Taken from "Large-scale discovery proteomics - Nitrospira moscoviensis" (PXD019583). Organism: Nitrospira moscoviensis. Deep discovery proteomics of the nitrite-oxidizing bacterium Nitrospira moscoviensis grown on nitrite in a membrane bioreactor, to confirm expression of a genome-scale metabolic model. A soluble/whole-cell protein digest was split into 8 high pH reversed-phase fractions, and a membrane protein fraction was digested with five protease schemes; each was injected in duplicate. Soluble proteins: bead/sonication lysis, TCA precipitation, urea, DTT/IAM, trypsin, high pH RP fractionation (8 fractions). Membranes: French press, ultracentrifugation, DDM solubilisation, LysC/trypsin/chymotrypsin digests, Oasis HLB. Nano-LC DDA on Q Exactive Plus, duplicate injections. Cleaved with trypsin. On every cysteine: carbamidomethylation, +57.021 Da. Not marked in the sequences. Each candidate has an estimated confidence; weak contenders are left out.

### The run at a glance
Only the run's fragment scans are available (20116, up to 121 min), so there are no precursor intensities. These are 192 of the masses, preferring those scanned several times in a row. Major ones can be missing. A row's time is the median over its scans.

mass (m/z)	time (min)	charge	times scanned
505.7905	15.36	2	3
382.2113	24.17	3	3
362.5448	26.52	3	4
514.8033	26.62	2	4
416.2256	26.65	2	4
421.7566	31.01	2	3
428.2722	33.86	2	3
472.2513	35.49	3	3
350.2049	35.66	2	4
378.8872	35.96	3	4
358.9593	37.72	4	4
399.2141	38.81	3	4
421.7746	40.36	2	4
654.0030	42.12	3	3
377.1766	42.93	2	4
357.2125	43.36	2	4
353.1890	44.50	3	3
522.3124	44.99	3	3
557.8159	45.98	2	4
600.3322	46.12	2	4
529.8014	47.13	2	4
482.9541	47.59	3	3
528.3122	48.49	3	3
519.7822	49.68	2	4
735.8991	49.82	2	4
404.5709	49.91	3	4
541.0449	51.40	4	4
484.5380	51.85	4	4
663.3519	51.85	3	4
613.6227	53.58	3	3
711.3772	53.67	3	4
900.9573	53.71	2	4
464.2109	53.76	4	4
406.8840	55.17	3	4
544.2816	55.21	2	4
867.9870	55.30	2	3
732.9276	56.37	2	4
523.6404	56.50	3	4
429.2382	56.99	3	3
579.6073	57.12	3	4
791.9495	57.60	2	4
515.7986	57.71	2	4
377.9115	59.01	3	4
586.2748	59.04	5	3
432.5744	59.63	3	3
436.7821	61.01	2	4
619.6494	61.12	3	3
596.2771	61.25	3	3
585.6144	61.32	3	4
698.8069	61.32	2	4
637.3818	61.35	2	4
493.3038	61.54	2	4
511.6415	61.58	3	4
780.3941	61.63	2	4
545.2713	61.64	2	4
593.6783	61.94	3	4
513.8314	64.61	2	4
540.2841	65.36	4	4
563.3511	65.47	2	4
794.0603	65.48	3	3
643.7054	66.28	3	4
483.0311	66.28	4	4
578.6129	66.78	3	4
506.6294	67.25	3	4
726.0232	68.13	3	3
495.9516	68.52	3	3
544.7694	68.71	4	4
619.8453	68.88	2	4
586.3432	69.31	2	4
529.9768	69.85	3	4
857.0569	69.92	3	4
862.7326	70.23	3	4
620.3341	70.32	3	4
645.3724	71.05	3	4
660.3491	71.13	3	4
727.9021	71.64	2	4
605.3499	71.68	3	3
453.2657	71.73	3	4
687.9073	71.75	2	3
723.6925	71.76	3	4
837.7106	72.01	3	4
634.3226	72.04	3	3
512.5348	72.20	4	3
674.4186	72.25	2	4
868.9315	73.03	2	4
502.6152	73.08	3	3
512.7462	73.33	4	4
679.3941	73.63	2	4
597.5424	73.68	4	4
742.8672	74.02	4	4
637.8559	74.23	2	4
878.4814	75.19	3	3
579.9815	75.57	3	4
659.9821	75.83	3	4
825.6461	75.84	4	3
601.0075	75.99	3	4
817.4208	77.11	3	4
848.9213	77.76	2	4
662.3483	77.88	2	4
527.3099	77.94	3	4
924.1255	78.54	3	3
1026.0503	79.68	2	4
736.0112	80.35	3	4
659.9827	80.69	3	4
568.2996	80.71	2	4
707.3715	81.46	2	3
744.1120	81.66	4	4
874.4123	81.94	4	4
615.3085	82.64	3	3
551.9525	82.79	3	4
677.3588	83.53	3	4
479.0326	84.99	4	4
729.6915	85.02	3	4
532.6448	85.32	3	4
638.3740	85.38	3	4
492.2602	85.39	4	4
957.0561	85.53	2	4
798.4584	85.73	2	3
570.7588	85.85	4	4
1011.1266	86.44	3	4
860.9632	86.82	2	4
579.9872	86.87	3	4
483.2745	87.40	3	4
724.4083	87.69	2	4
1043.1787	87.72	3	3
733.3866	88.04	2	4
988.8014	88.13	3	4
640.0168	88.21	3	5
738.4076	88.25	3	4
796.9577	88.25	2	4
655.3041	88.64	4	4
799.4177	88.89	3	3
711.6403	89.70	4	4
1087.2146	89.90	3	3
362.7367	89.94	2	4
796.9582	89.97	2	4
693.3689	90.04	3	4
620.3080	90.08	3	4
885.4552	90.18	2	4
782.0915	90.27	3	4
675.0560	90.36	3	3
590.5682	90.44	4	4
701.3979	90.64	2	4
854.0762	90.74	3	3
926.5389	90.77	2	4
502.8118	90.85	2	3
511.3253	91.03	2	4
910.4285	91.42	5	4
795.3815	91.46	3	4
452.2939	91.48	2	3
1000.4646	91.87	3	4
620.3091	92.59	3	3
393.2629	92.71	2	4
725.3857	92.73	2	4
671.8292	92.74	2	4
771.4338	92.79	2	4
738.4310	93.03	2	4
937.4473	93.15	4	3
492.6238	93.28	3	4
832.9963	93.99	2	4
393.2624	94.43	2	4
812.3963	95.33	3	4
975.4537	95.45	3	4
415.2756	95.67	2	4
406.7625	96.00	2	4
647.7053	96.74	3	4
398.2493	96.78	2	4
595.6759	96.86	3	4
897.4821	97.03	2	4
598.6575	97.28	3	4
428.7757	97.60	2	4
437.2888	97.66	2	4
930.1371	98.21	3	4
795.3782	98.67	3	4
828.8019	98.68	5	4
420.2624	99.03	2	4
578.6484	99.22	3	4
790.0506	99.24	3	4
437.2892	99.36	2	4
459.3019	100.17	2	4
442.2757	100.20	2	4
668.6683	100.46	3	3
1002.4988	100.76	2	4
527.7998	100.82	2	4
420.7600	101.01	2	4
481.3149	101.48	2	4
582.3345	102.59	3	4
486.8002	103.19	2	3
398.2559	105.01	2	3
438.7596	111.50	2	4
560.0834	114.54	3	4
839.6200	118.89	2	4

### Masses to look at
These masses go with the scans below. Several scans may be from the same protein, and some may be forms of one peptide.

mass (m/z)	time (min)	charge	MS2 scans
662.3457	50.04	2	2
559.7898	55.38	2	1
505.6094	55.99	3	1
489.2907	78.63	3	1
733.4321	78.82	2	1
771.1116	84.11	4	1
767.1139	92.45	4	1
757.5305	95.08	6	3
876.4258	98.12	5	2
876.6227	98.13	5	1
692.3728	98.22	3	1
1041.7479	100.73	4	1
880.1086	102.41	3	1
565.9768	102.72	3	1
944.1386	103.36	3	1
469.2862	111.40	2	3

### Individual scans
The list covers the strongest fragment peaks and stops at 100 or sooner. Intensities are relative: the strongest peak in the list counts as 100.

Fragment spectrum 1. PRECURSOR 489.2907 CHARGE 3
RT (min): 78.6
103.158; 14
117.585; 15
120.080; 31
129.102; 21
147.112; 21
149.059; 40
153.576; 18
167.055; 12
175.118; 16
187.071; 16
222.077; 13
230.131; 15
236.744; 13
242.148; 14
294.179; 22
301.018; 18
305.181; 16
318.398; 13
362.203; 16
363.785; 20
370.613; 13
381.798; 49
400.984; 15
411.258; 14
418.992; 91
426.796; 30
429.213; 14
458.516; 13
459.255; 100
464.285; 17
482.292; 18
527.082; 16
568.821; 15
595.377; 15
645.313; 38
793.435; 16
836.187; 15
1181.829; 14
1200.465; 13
Marked peaks:
129.10	y1-H2O
147.11	y1
230.13	y5²⁺
305.18	y3
362.20	y4
411.26	int PLTV
459.26	y5
464.29	b5-H2O
482.29	b5
595.38	b6
645.31	y7
Call: APLTVLLLGEPGTGK
Certainty: high, 99%
Protein: Putative transmembrane signal transduction receptor and sigma-54 dependent response regulator (NITMOv2_0792, A0A0K2G9E2)

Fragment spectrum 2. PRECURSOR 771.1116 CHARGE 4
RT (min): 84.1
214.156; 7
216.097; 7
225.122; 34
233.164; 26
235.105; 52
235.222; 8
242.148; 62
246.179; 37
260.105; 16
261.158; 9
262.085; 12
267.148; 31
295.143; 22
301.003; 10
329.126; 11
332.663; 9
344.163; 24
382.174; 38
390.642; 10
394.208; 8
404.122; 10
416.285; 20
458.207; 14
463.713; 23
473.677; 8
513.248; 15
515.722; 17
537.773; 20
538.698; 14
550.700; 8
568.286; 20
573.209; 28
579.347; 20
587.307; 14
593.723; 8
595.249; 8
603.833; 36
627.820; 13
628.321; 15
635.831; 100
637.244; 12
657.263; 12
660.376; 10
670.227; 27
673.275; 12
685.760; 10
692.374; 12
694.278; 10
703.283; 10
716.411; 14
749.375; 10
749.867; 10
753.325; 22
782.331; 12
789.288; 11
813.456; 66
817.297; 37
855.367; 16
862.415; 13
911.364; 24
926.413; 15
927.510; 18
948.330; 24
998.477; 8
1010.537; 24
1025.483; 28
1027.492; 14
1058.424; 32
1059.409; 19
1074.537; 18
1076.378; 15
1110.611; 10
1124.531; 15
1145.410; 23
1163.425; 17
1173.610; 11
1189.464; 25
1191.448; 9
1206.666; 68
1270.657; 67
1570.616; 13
Marked peaks:
214.16	a2
225.12	b2-NH3
242.15	b2
246.18	y2
344.16	int PVM[+15.9949]
382.17	int SFF
404.12	int QCD
416.29	y4
458.21	int PVM[+15.9949]N
537.77	y9²⁺
568.29	int PHYAV
579.35	y5
587.31	y10²⁺
595.25	b9²⁺
603.83	y11-CH4SO²⁺
635.83	y11²⁺
660.38	y12-CH4SO²⁺
692.37	y12²⁺
694.28	b11-NH3²⁺
716.41	y6
782.33	b6
813.46	y7
911.36	b7
927.51	y8
1010.54	y9-CH4SO
1058.42	b8
1074.54	y9
1173.61	y10
1189.46	b9
1206.67	y11-CH4SO
1270.66	y11
Call: LQCDQHEFMQSFFLPVM[+15.9949]NPHYAVVK
Certainty: high, 99%
Protein: Rhamnogalacturonan lyase domain-containing protein (NITMOv2_3655, A0A0K2GHF5)

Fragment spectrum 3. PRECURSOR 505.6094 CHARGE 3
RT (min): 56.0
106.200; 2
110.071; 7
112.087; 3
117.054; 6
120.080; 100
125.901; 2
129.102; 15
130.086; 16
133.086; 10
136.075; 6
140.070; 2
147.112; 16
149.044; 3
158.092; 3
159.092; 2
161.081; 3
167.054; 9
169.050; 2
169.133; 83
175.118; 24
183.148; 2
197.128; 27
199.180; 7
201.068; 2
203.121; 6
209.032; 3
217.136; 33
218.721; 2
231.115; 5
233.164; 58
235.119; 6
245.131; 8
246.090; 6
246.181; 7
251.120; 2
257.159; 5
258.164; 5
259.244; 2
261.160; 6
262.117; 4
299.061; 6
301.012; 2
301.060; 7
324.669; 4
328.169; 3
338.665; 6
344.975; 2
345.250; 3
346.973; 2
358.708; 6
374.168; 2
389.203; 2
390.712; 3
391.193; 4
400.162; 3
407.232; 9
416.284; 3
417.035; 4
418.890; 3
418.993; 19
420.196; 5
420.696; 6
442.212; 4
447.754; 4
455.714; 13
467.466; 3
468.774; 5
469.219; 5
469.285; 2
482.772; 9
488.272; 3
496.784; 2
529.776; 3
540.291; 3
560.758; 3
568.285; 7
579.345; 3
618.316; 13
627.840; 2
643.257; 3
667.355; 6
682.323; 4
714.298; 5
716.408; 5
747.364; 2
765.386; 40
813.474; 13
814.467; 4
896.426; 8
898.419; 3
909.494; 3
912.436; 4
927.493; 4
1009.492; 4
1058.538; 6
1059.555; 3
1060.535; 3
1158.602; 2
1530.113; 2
Compared with scan 2, this peptide measures about 1566.61 Da lighter. Recurring here: that scan's y2, y4, y5, y6, y7 and y8.
Marked peaks:
110.07	Imm-H
120.08	Imm-F
129.10	y1-H2O
130.09	y1-NH3
136.08	Imm-Y
147.11	y1
233.16	a2
246.18	y2
261.16	b2
328.17	int PVM
345.25	y3
358.71	y6²⁺
407.23	y7²⁺
416.28	y4
418.89	y11³⁺
442.21	int PVMN
469.22	int PHYA
529.78	y9²⁺
568.29	int PHYAV
579.35	y5
627.84	y11²⁺
667.36	int PHYAVV
716.41	y6
813.47	y7
927.49	y8
1058.54	y9
Call: FLPVMNPHYAVVK
Certainty: high, 99%
Protein: Rhamnogalacturonan lyase domain-containing protein (NITMOv2_3655, A0A0K2GHF5)

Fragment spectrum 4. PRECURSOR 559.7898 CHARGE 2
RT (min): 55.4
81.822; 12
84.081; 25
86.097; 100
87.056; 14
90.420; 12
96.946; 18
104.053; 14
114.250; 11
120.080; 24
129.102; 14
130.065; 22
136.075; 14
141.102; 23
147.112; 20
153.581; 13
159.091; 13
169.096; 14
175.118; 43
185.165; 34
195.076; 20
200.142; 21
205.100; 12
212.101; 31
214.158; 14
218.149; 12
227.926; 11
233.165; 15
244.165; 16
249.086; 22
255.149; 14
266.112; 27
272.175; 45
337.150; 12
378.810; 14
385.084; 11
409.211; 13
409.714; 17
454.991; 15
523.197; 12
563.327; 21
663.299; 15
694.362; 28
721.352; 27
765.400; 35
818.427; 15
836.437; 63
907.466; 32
Marked peaks:
86.10	Imm-L/I
87.06	a1
104.05	Imm-M
120.08	Imm-F
141.10	int PA-CO
169.10	int PA
175.12	y1
195.08	b2-NH3
212.10	b2
266.11	b3-NH3
337.15	b4-NH3
563.33	y4
694.36	y5
765.40	y6
836.44	y7
907.47	y8
Call: NPAAAMQFLR
Certainty: high, 99%
Protein: Putative Soluble lytic murein transglycosylase (NITMOv2_4174, A0A0K2GI71)

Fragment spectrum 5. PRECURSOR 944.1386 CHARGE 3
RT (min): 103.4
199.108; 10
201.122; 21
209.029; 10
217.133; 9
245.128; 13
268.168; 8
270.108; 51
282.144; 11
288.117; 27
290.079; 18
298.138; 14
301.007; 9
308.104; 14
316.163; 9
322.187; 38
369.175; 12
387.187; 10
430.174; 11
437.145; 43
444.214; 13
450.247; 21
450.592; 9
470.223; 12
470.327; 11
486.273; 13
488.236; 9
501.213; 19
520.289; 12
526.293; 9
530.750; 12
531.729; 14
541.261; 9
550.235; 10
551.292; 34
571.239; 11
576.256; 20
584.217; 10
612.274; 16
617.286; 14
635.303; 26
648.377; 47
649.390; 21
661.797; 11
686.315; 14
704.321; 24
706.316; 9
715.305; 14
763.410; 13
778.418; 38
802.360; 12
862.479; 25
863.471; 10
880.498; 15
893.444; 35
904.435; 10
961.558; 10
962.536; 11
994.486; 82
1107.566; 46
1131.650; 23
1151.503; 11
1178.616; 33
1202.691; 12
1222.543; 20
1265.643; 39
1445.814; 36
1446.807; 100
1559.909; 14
Marked peaks:
270.11	b3-H2O
288.12	b3
369.18	b4-H2O
387.19	b4
470.22	b5-H2O
486.27	int PFAGI
488.24	b5
541.26	b6-H2O
550.24	int CEFL
584.22	int FCEF
648.38	y5
763.41	y6
862.48	y7
961.56	y8
1131.65	y10
1202.69	y11
1446.81	y13
1559.91	y14
Call: GTEVTAEFCEFLPFAGIVVN[+0.9840]TRPFK
Certainty: fairly high, 90%
Protein: Rhamnogalacturonan lyase domain-containing protein (NITMOv2_3655, A0A0K2GHF5)

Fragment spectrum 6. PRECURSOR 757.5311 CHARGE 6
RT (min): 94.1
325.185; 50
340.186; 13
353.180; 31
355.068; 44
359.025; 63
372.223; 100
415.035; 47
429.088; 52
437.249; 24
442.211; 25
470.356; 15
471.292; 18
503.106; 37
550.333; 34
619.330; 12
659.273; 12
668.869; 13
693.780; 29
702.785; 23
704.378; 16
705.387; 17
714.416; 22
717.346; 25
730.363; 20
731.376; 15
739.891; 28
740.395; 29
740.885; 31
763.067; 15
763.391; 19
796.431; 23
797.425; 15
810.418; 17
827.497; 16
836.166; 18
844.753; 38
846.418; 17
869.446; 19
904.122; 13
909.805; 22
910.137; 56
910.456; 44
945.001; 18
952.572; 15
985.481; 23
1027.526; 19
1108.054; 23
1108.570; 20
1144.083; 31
Marked peaks:
325.19	int VPAG
372.22	y4
442.21	int PVMN
471.29	y5
659.27	b10²⁺
693.78	b11-H2O²⁺
702.79	b11²⁺
714.42	y7
810.42	y15²⁺
827.50	y8
909.81	y25³⁺
910.14	y25³⁺ 13C
945.00	y18²⁺
Call: LQCDQHEFMQSFFLPVMNPHYAVVKEDGSFEIKDVPAGK via the M+2 peak
Certainty: low, 55%
Protein: Rhamnogalacturonan lyase domain-containing protein (NITMOv2_3655, A0A0K2GHF5), if the peptide is right

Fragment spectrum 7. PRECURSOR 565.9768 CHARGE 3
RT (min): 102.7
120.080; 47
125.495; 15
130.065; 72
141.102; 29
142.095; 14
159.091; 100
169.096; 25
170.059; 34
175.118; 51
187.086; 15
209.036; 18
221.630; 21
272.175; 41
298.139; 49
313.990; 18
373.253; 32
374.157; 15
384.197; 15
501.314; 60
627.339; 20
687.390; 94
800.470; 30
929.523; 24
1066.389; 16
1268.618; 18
Marked peaks:
141.10	int PA-CO
159.09	Imm-W
169.10	int PA
175.12	y1
272.18	a2
298.14	int PAE
373.25	y3
501.31	y4
687.39	y5
800.47	y6
929.52	y7
Call: WLGEIPAEIWQVVR
Certainty: fairly high, 90%
Protein: Precorrin-3B C(17)-methyltransferase (NITMOv2_1600, A0A0K2GAY4)

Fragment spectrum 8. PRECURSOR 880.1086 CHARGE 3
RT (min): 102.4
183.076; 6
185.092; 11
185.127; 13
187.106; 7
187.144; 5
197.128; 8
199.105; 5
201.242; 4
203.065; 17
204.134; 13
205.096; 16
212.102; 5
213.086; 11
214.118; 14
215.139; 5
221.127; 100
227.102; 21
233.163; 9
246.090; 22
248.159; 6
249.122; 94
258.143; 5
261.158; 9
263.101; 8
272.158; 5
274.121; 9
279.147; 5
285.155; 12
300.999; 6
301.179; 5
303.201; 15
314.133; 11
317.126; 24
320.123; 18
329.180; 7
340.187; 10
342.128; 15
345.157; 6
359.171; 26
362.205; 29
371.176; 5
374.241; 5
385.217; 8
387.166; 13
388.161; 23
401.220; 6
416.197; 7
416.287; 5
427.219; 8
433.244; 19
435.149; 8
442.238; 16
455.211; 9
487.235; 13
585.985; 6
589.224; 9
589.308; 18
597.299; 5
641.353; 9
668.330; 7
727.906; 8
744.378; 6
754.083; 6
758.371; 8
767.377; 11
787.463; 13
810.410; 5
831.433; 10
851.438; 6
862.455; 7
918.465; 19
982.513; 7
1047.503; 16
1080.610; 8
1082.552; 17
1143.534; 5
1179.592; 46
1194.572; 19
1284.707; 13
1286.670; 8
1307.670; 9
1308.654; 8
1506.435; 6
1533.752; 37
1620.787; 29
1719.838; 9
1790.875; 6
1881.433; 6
Marked peaks:
185.09	int SP
185.13	int IA
187.11	int VS
199.11	int PE-CO
205.10	int FG
214.12	int VN
221.13	a2
227.10	int PE
233.16	int FI-CO
246.09	int NM
248.16	y2
249.12	b2
258.14	int AVS
261.16	int FI
274.12	int MAA
285.16	int AVN
314.13	int SPE
317.13	int NMA
329.18	int AAVS
340.19	int PEL
345.16	int VNM
362.21	b3
385.22	y3
388.16	int NMAA
416.20	int AVNM
427.22	int SPEL
433.24	b4
442.24	y4
589.31	y5
758.37	y13-H2O²⁺
767.38	y13²⁺
831.43	y7
918.47	y8
1047.50	y9
1194.57	y10
1307.67	y11
1533.75	y13
1620.79	y14
1719.84	y15
1790.88	y16
Call: TFIAVNMAAVSPELFESELFGHTK
Certainty: high, 99%
Protein: Putative transmembrane signal transduction receptor and sigma-54 dependent response regulator (NITMOv2_0792, A0A0K2G9E2)

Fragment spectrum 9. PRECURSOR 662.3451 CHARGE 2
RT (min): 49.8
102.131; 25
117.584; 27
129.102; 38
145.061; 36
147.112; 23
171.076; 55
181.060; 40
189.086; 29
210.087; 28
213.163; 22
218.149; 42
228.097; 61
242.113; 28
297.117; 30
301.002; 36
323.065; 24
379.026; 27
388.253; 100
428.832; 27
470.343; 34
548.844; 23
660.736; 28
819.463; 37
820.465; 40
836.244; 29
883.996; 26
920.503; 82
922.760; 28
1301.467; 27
Marked peaks:
129.10	y1-H2O
145.06	b2
147.11	y1
218.15	y2
228.10	b3-H2O
388.25	y4
819.46	y8
920.50	y9
Call: GSTSATGFNIGLAK
Certainty: fairly high, 90%
Protein: Rhamnogalacturonan lyase domain-containing protein (NITMOv2_3655, A0A0K2GHF5)

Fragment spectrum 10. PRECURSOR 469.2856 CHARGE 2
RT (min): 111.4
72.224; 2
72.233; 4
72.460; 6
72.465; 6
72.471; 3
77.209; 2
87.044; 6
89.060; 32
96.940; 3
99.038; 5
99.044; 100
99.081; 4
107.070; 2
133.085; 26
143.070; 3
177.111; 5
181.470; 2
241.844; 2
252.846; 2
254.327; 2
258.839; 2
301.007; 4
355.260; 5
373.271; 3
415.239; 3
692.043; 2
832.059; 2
Marked peaks: nothing assigned
Call: no peptide assigned

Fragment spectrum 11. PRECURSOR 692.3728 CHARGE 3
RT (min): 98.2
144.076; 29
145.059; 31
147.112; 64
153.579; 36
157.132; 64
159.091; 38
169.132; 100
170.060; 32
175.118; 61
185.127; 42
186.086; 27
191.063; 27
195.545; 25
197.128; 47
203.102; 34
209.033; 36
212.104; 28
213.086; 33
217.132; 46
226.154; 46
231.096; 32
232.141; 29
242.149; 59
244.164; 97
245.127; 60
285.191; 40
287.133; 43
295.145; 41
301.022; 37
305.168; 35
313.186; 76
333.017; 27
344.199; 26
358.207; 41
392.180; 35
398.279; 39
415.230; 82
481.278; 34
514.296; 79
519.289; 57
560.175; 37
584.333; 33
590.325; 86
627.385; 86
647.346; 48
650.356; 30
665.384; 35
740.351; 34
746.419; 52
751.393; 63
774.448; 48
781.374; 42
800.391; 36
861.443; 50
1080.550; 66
Marked peaks:
147.11	y1
157.13	a2
185.13	b2
226.15	y2-H2O
242.15	b3
244.16	y2
285.19	a4
313.19	b4
358.21	y3
415.23	y4
514.30	y5
627.39	y6
774.45	y7
Call: LAGAILAETEGQFFLVGNPK
Certainty: high, 99%
Protein: Precorrin-3B C(17)-methyltransferase (NITMOv2_1600, A0A0K2GAY4)

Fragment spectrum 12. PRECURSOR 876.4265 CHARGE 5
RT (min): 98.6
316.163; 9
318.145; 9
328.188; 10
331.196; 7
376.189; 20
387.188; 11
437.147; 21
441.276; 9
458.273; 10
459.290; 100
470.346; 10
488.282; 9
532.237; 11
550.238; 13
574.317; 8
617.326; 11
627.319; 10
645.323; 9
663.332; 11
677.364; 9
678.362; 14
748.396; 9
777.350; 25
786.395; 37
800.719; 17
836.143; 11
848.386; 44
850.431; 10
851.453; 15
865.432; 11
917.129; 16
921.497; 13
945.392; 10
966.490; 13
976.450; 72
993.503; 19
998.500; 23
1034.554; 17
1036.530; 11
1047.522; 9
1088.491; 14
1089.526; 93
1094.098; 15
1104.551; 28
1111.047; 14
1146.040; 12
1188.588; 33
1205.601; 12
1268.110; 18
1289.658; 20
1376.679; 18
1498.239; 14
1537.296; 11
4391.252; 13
Marked peaks:
316.16	int PFA
387.19	b4
437.15	int EFC
441.28	y4-H2O
459.29	y4
574.32	y5
786.40	y7
917.13	y25³⁺
998.50	y27³⁺
1089.53	y19-H2O²⁺
Call: GTEVTAEFCEFLPFAGIVVNTRPFKVENHDADPDDPKSK via the M+1 peak
Certainty: low, 40%
Other contenders: GTEVTAEFCEFLPFAGIVVNTRPFKVEN[+0.9840]HDADPDDPKSK (very low, 15%)
Protein: Rhamnogalacturonan lyase domain-containing protein (NITMOv2_3655, A0A0K2GHF5), if the peptide is right

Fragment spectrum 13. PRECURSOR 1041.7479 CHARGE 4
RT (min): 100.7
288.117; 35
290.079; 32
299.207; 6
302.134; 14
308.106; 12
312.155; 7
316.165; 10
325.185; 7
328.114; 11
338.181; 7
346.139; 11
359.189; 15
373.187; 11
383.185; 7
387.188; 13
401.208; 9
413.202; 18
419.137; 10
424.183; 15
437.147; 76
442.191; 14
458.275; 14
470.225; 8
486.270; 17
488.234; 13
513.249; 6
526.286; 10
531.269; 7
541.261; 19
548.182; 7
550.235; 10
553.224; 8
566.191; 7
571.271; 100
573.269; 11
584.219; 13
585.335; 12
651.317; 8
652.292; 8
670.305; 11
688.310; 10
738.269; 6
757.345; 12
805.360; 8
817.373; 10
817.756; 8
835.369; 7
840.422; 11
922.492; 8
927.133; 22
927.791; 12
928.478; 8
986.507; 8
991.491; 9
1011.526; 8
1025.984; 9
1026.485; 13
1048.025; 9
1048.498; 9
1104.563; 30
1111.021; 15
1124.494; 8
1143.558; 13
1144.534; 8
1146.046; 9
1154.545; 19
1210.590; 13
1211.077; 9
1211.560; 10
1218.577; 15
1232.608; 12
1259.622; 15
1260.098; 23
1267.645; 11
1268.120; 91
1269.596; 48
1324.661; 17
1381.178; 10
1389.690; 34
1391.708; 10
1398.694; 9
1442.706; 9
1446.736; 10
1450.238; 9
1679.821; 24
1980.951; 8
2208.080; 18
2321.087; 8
Marked peaks:
288.12	b3
302.13	int TAE
316.17	int PFA
328.11	int DPD
359.19	y3
373.19	int PFAG
387.19	b4
419.14	int EFC-H2O
437.15	int EFC
470.23	b5-H2O
486.27	int PFAGI
488.23	b5
541.26	b6-H2O
550.24	int CEFL
553.22	y10-H2O²⁺
566.19	int EFCE
571.27	y5
584.22	int FCEF
585.34	int PFAGIV
670.31	b7-H2O
688.31	b7
757.35	y7
805.36	y14-NH3²⁺
817.37	b8-H2O
835.37	b8
927.13	y25³⁺
1048.50	y18²⁺
1232.61	y22²⁺
1259.62	y33³⁺
1260.10	b23-H2O²⁺
1268.12	y23²⁺
1381.18	y25-H2O²⁺
1446.74	y26²⁺
1980.95	y17
Call: GTEVTAEFCEFLPFAGIVVN[+0.9840]TRPFKVENHDADPDDPK via the M+1 peak
Certainty: low, 40%
Other contenders: GTEVTAEFCEFLPFAGIVVNTRPFKVEN[+0.9840]HDADPDDPK via the M+1 peak (very low, 30%); GTEVTAEFCEFLPFAGIVVNTRPFKVENHDADPDDPK via the M+2 peak (very low, 15%)
Protein: Rhamnogalacturonan lyase domain-containing protein (NITMOv2_3655, A0A0K2GHF5)

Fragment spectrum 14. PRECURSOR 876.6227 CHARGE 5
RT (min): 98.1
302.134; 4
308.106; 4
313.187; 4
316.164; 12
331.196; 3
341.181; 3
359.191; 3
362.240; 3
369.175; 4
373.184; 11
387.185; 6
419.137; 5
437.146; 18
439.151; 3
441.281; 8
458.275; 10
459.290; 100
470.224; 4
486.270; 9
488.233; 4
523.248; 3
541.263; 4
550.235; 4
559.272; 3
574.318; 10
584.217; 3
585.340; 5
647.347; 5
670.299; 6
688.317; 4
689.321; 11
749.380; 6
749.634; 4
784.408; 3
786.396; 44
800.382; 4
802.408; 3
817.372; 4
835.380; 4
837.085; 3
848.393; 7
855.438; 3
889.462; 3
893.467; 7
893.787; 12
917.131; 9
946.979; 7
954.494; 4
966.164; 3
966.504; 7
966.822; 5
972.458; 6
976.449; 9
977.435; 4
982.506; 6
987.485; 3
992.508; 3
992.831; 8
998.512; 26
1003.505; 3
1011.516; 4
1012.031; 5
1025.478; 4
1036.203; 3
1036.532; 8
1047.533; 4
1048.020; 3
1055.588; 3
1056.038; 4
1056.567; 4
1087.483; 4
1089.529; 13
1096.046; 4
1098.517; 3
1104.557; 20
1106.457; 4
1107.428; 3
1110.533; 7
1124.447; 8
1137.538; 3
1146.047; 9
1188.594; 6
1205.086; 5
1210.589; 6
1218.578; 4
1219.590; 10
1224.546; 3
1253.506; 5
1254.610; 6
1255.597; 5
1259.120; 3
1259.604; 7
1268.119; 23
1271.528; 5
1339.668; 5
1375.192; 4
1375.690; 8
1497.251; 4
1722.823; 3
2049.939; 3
Marked peaks:
302.13	int TAE
308.11	int FC
313.19	int VVN
316.16	int PFA
341.18	int DPK
359.19	a4
362.24	y3
369.18	b4-H2O
373.18	int PFAG
387.19	b4
419.14	int EFC-H2O
437.15	int EFC
441.28	y4-H2O
459.29	y4
470.22	b5-H2O
486.27	int PFAGI
488.23	b5
541.26	b6-H2O
550.24	int CEFL
559.27	b6
574.32	y5
584.22	int FCEF
585.34	int PFAGIV
670.30	b7-H2O
688.32	b7
689.32	b7 13C
786.40	y7
817.37	b8-H2O
835.38	b8
893.47	y24³⁺
917.13	y25³⁺
966.16	y26³⁺
966.50	y26³⁺ 13C
972.46	y9
998.51	y27³⁺
1036.20	y28³⁺
1036.53	y28³⁺ 13C
1048.02	y18²⁺
1087.48	y10
1089.53	y19-H2O²⁺
1098.52	y19²⁺
1106.46	b10-H2O
1124.45	b10
1205.09	y21²⁺
1224.55	y11
1253.51	b11-H2O
1254.61	y22²⁺
1259.60	b23-H2O²⁺
1271.53	b11
1339.67	y24²⁺
1375.19	y25²⁺
1375.69	y25²⁺ 13C
1497.25	y27²⁺
Call: GTEVTAEFCEFLPFAGIVVNTRPFKVENHDADPDDPKSK via the M+2 peak
Certainty: high, 99%
Protein: Rhamnogalacturonan lyase domain-containing protein (NITMOv2_3655, A0A0K2GHF5)

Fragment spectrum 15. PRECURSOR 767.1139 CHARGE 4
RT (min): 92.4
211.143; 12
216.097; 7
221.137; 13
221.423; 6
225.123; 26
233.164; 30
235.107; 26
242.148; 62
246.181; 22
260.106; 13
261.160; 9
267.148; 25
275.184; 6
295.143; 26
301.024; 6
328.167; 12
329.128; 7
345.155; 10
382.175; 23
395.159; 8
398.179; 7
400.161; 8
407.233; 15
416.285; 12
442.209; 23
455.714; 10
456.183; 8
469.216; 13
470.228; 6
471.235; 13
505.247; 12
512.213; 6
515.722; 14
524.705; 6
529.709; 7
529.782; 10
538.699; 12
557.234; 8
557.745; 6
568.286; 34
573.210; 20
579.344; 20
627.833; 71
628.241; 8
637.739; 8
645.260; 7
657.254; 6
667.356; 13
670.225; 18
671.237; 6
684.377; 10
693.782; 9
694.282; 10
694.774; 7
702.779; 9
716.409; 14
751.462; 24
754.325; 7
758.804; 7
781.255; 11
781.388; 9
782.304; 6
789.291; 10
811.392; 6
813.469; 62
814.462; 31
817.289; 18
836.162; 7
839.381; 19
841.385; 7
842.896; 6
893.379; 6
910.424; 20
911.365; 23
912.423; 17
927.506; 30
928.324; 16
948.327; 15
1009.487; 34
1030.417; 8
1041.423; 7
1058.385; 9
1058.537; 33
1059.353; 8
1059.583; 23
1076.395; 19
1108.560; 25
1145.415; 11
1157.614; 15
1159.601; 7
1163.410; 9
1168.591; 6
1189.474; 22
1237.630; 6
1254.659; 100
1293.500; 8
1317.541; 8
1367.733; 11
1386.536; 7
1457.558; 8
Against scan 2, the neutral mass is about 15.99 Da lighter. The peaks in common include that scan's b7, b9, y2, y4, y5, y6, y7 and y8. Moved by the same mass, divided by the ion's charge: scan 2's y9 to 1058.54, y9²⁺ to 529.78, y10 to 1157.61, y11 to 1254.66, y11²⁺ to 627.83.
Marked peaks:
211.14	int LP
216.10	int QS
225.12	b2-NH3
233.16	int FL-CO
235.11	int SF
242.15	b2
246.18	y2
260.11	int MQ
261.16	int FL
267.15	int FF-CO
295.14	int FF
328.17	int PVM
345.16	int VMN
382.18	int SFF
398.18	int PHY
407.23	y7²⁺
416.29	y4
442.21	int PVMN
456.18	b7²⁺
469.22	int PHYA
471.24	int HYAV
529.78	y9²⁺
568.29	int PHYAV
579.34	y5
627.83	y11²⁺
628.24	b5-NH3
645.26	b5
667.36	int PHYAVV
684.38	y12²⁺
693.78	b11-H2O²⁺
694.28	b11-NH3²⁺
702.78	b11²⁺
716.41	y6
813.47	y7
911.37	b7
927.51	y8
1041.42	b8-NH3
1058.54	y9
1157.61	y10
1189.47	b9
1237.63	y11-NH3
1254.66	y11
1317.54	b10
1367.73	y12
1386.54	b11-H2O
Call: LQCDQHEFMQSFFLPVMNPHYAVVK
Certainty: high, 99%
Protein: Rhamnogalacturonan lyase domain-containing protein (NITMOv2_3655, A0A0K2GHF5)

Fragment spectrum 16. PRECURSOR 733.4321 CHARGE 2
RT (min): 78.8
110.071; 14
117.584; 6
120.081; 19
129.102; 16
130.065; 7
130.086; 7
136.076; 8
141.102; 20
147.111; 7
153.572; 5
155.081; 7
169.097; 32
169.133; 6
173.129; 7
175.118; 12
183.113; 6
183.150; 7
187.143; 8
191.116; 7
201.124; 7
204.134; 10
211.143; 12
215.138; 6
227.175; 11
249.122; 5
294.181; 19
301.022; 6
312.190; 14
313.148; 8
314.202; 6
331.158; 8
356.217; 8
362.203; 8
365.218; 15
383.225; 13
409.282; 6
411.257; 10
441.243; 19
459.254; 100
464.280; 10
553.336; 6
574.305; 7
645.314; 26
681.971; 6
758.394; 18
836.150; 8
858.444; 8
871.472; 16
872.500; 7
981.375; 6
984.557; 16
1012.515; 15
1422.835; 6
Same neutral mass as scan 1, in a different charge state and at about the same time. Shared peaks include scan 1's y1, y4, y5 and y7.
Marked peaks:
129.10	y1-H2O
130.09	y1-NH3
141.10	a2
147.11	y1
155.08	int PG
169.10	b2
187.14	int LT-CO
204.13	y2
211.14	int PL
215.14	int LT
227.18	int LL
294.18	int PLT-H2O
312.19	int PLT
313.15	int PGTG
314.20	int LTV
362.20	y4
365.22	b4-H2O
383.23	b4
411.26	int PLTV
441.24	y5-H2O
459.25	y5
464.28	b5-H2O
645.31	y7
758.39	y8
871.47	y9
984.56	y10
Call: APLTVLLLGEPGTGK
Certainty: high, 99%
Protein: Putative transmembrane signal transduction receptor and sigma-54 dependent response regulator (NITMOv2_0792, A0A0K2G9E2)

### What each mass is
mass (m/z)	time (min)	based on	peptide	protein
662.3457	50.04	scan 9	GSTSATGFNIGLAK	Rhamnogalacturonan lyase domain-containing protein (A0A0K2GHF5)
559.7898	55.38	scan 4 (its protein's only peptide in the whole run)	NPAAAMQFLR	Putative Soluble lytic murein transglycosylase (A0A0K2GI71) (rests on one peptide)
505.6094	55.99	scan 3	FLPVMNPHYAVVK	Rhamnogalacturonan lyase domain-containing protein (A0A0K2GHF5)
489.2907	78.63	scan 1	APLTVLLLGEPGTGK	Putative transmembrane signal transduction receptor and sigma-54 dependent response regulator (A0A0K2G9E2)
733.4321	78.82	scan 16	APLTVLLLGEPGTGK	Putative transmembrane signal transduction receptor and sigma-54 dependent response regulator (A0A0K2G9E2)
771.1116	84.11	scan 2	LQCDQHEFMQSFFLPVM[+15.9949]NPHYAVVK	Rhamnogalacturonan lyase domain-containing protein (A0A0K2GHF5)
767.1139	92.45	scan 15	LQCDQHEFMQSFFLPVMNPHYAVVK	Rhamnogalacturonan lyase domain-containing protein (A0A0K2GHF5)
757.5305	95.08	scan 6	LQCDQHEFMQSFFLPVMNPHYAVVKEDGSFEIKDVPAGK via the M+2 peak (uncertain)	Rhamnogalacturonan lyase domain-containing protein (A0A0K2GHF5), if the peptide is right
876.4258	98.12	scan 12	GTEVTAEFCEFLPFAGIVVNTRPFKVENHDADPDDPKSK via the M+1 peak (only a guess)	Rhamnogalacturonan lyase domain-containing protein (A0A0K2GHF5), if the peptide is right
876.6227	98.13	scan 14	GTEVTAEFCEFLPFAGIVVNTRPFKVENHDADPDDPKSK via the M+2 peak	Rhamnogalacturonan lyase domain-containing protein (A0A0K2GHF5)
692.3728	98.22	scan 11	LAGAILAETEGQFFLVGNPK	Precorrin-3B C(17)-methyltransferase (A0A0K2GAY4)
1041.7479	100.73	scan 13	GTEVTAEFCEFLPFAGIVVN[+0.9840]TRPFKVENHDADPDDPK via the M+1 peak (uncertain)	Rhamnogalacturonan lyase domain-containing protein (A0A0K2GHF5)
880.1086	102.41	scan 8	TFIAVNMAAVSPELFESELFGHTK	Putative transmembrane signal transduction receptor and sigma-54 dependent response regulator (A0A0K2G9E2)
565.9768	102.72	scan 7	WLGEIPAEIWQVVR	Precorrin-3B C(17)-methyltransferase (A0A0K2GAY4)
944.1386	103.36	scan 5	GTEVTAEFCEFLPFAGIVVN[+0.9840]TRPFK	Rhamnogalacturonan lyase domain-containing protein (A0A0K2GHF5)
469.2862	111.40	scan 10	unknown	-

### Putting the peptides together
- Scans 1, 8 and 16: 2 peptides of Putative transmembrane signal transduction receptor and sigma-54 dependent response regulator (NITMOv2_0792, A0A0K2G9E2). These scans cover residues 483-497 and 514-537 of its 846 residues.
- Scans 2, 3, 5, 9, 13, 14 and 15: 6 peptides of Rhamnogalacturonan lyase domain-containing protein (NITMOv2_3655, A0A0K2GHF5). These scans cover residues 104-142, 156-169 and 192-216 of its 265 residues. Scans 6 and 12 may belong here too.
- Scans 7 and 11: 2 peptides of Precorrin-3B C(17)-methyltransferase (NITMOv2_1600, A0A0K2GAY4). These scans cover residues 7-26 and 117-130 of its 137 residues.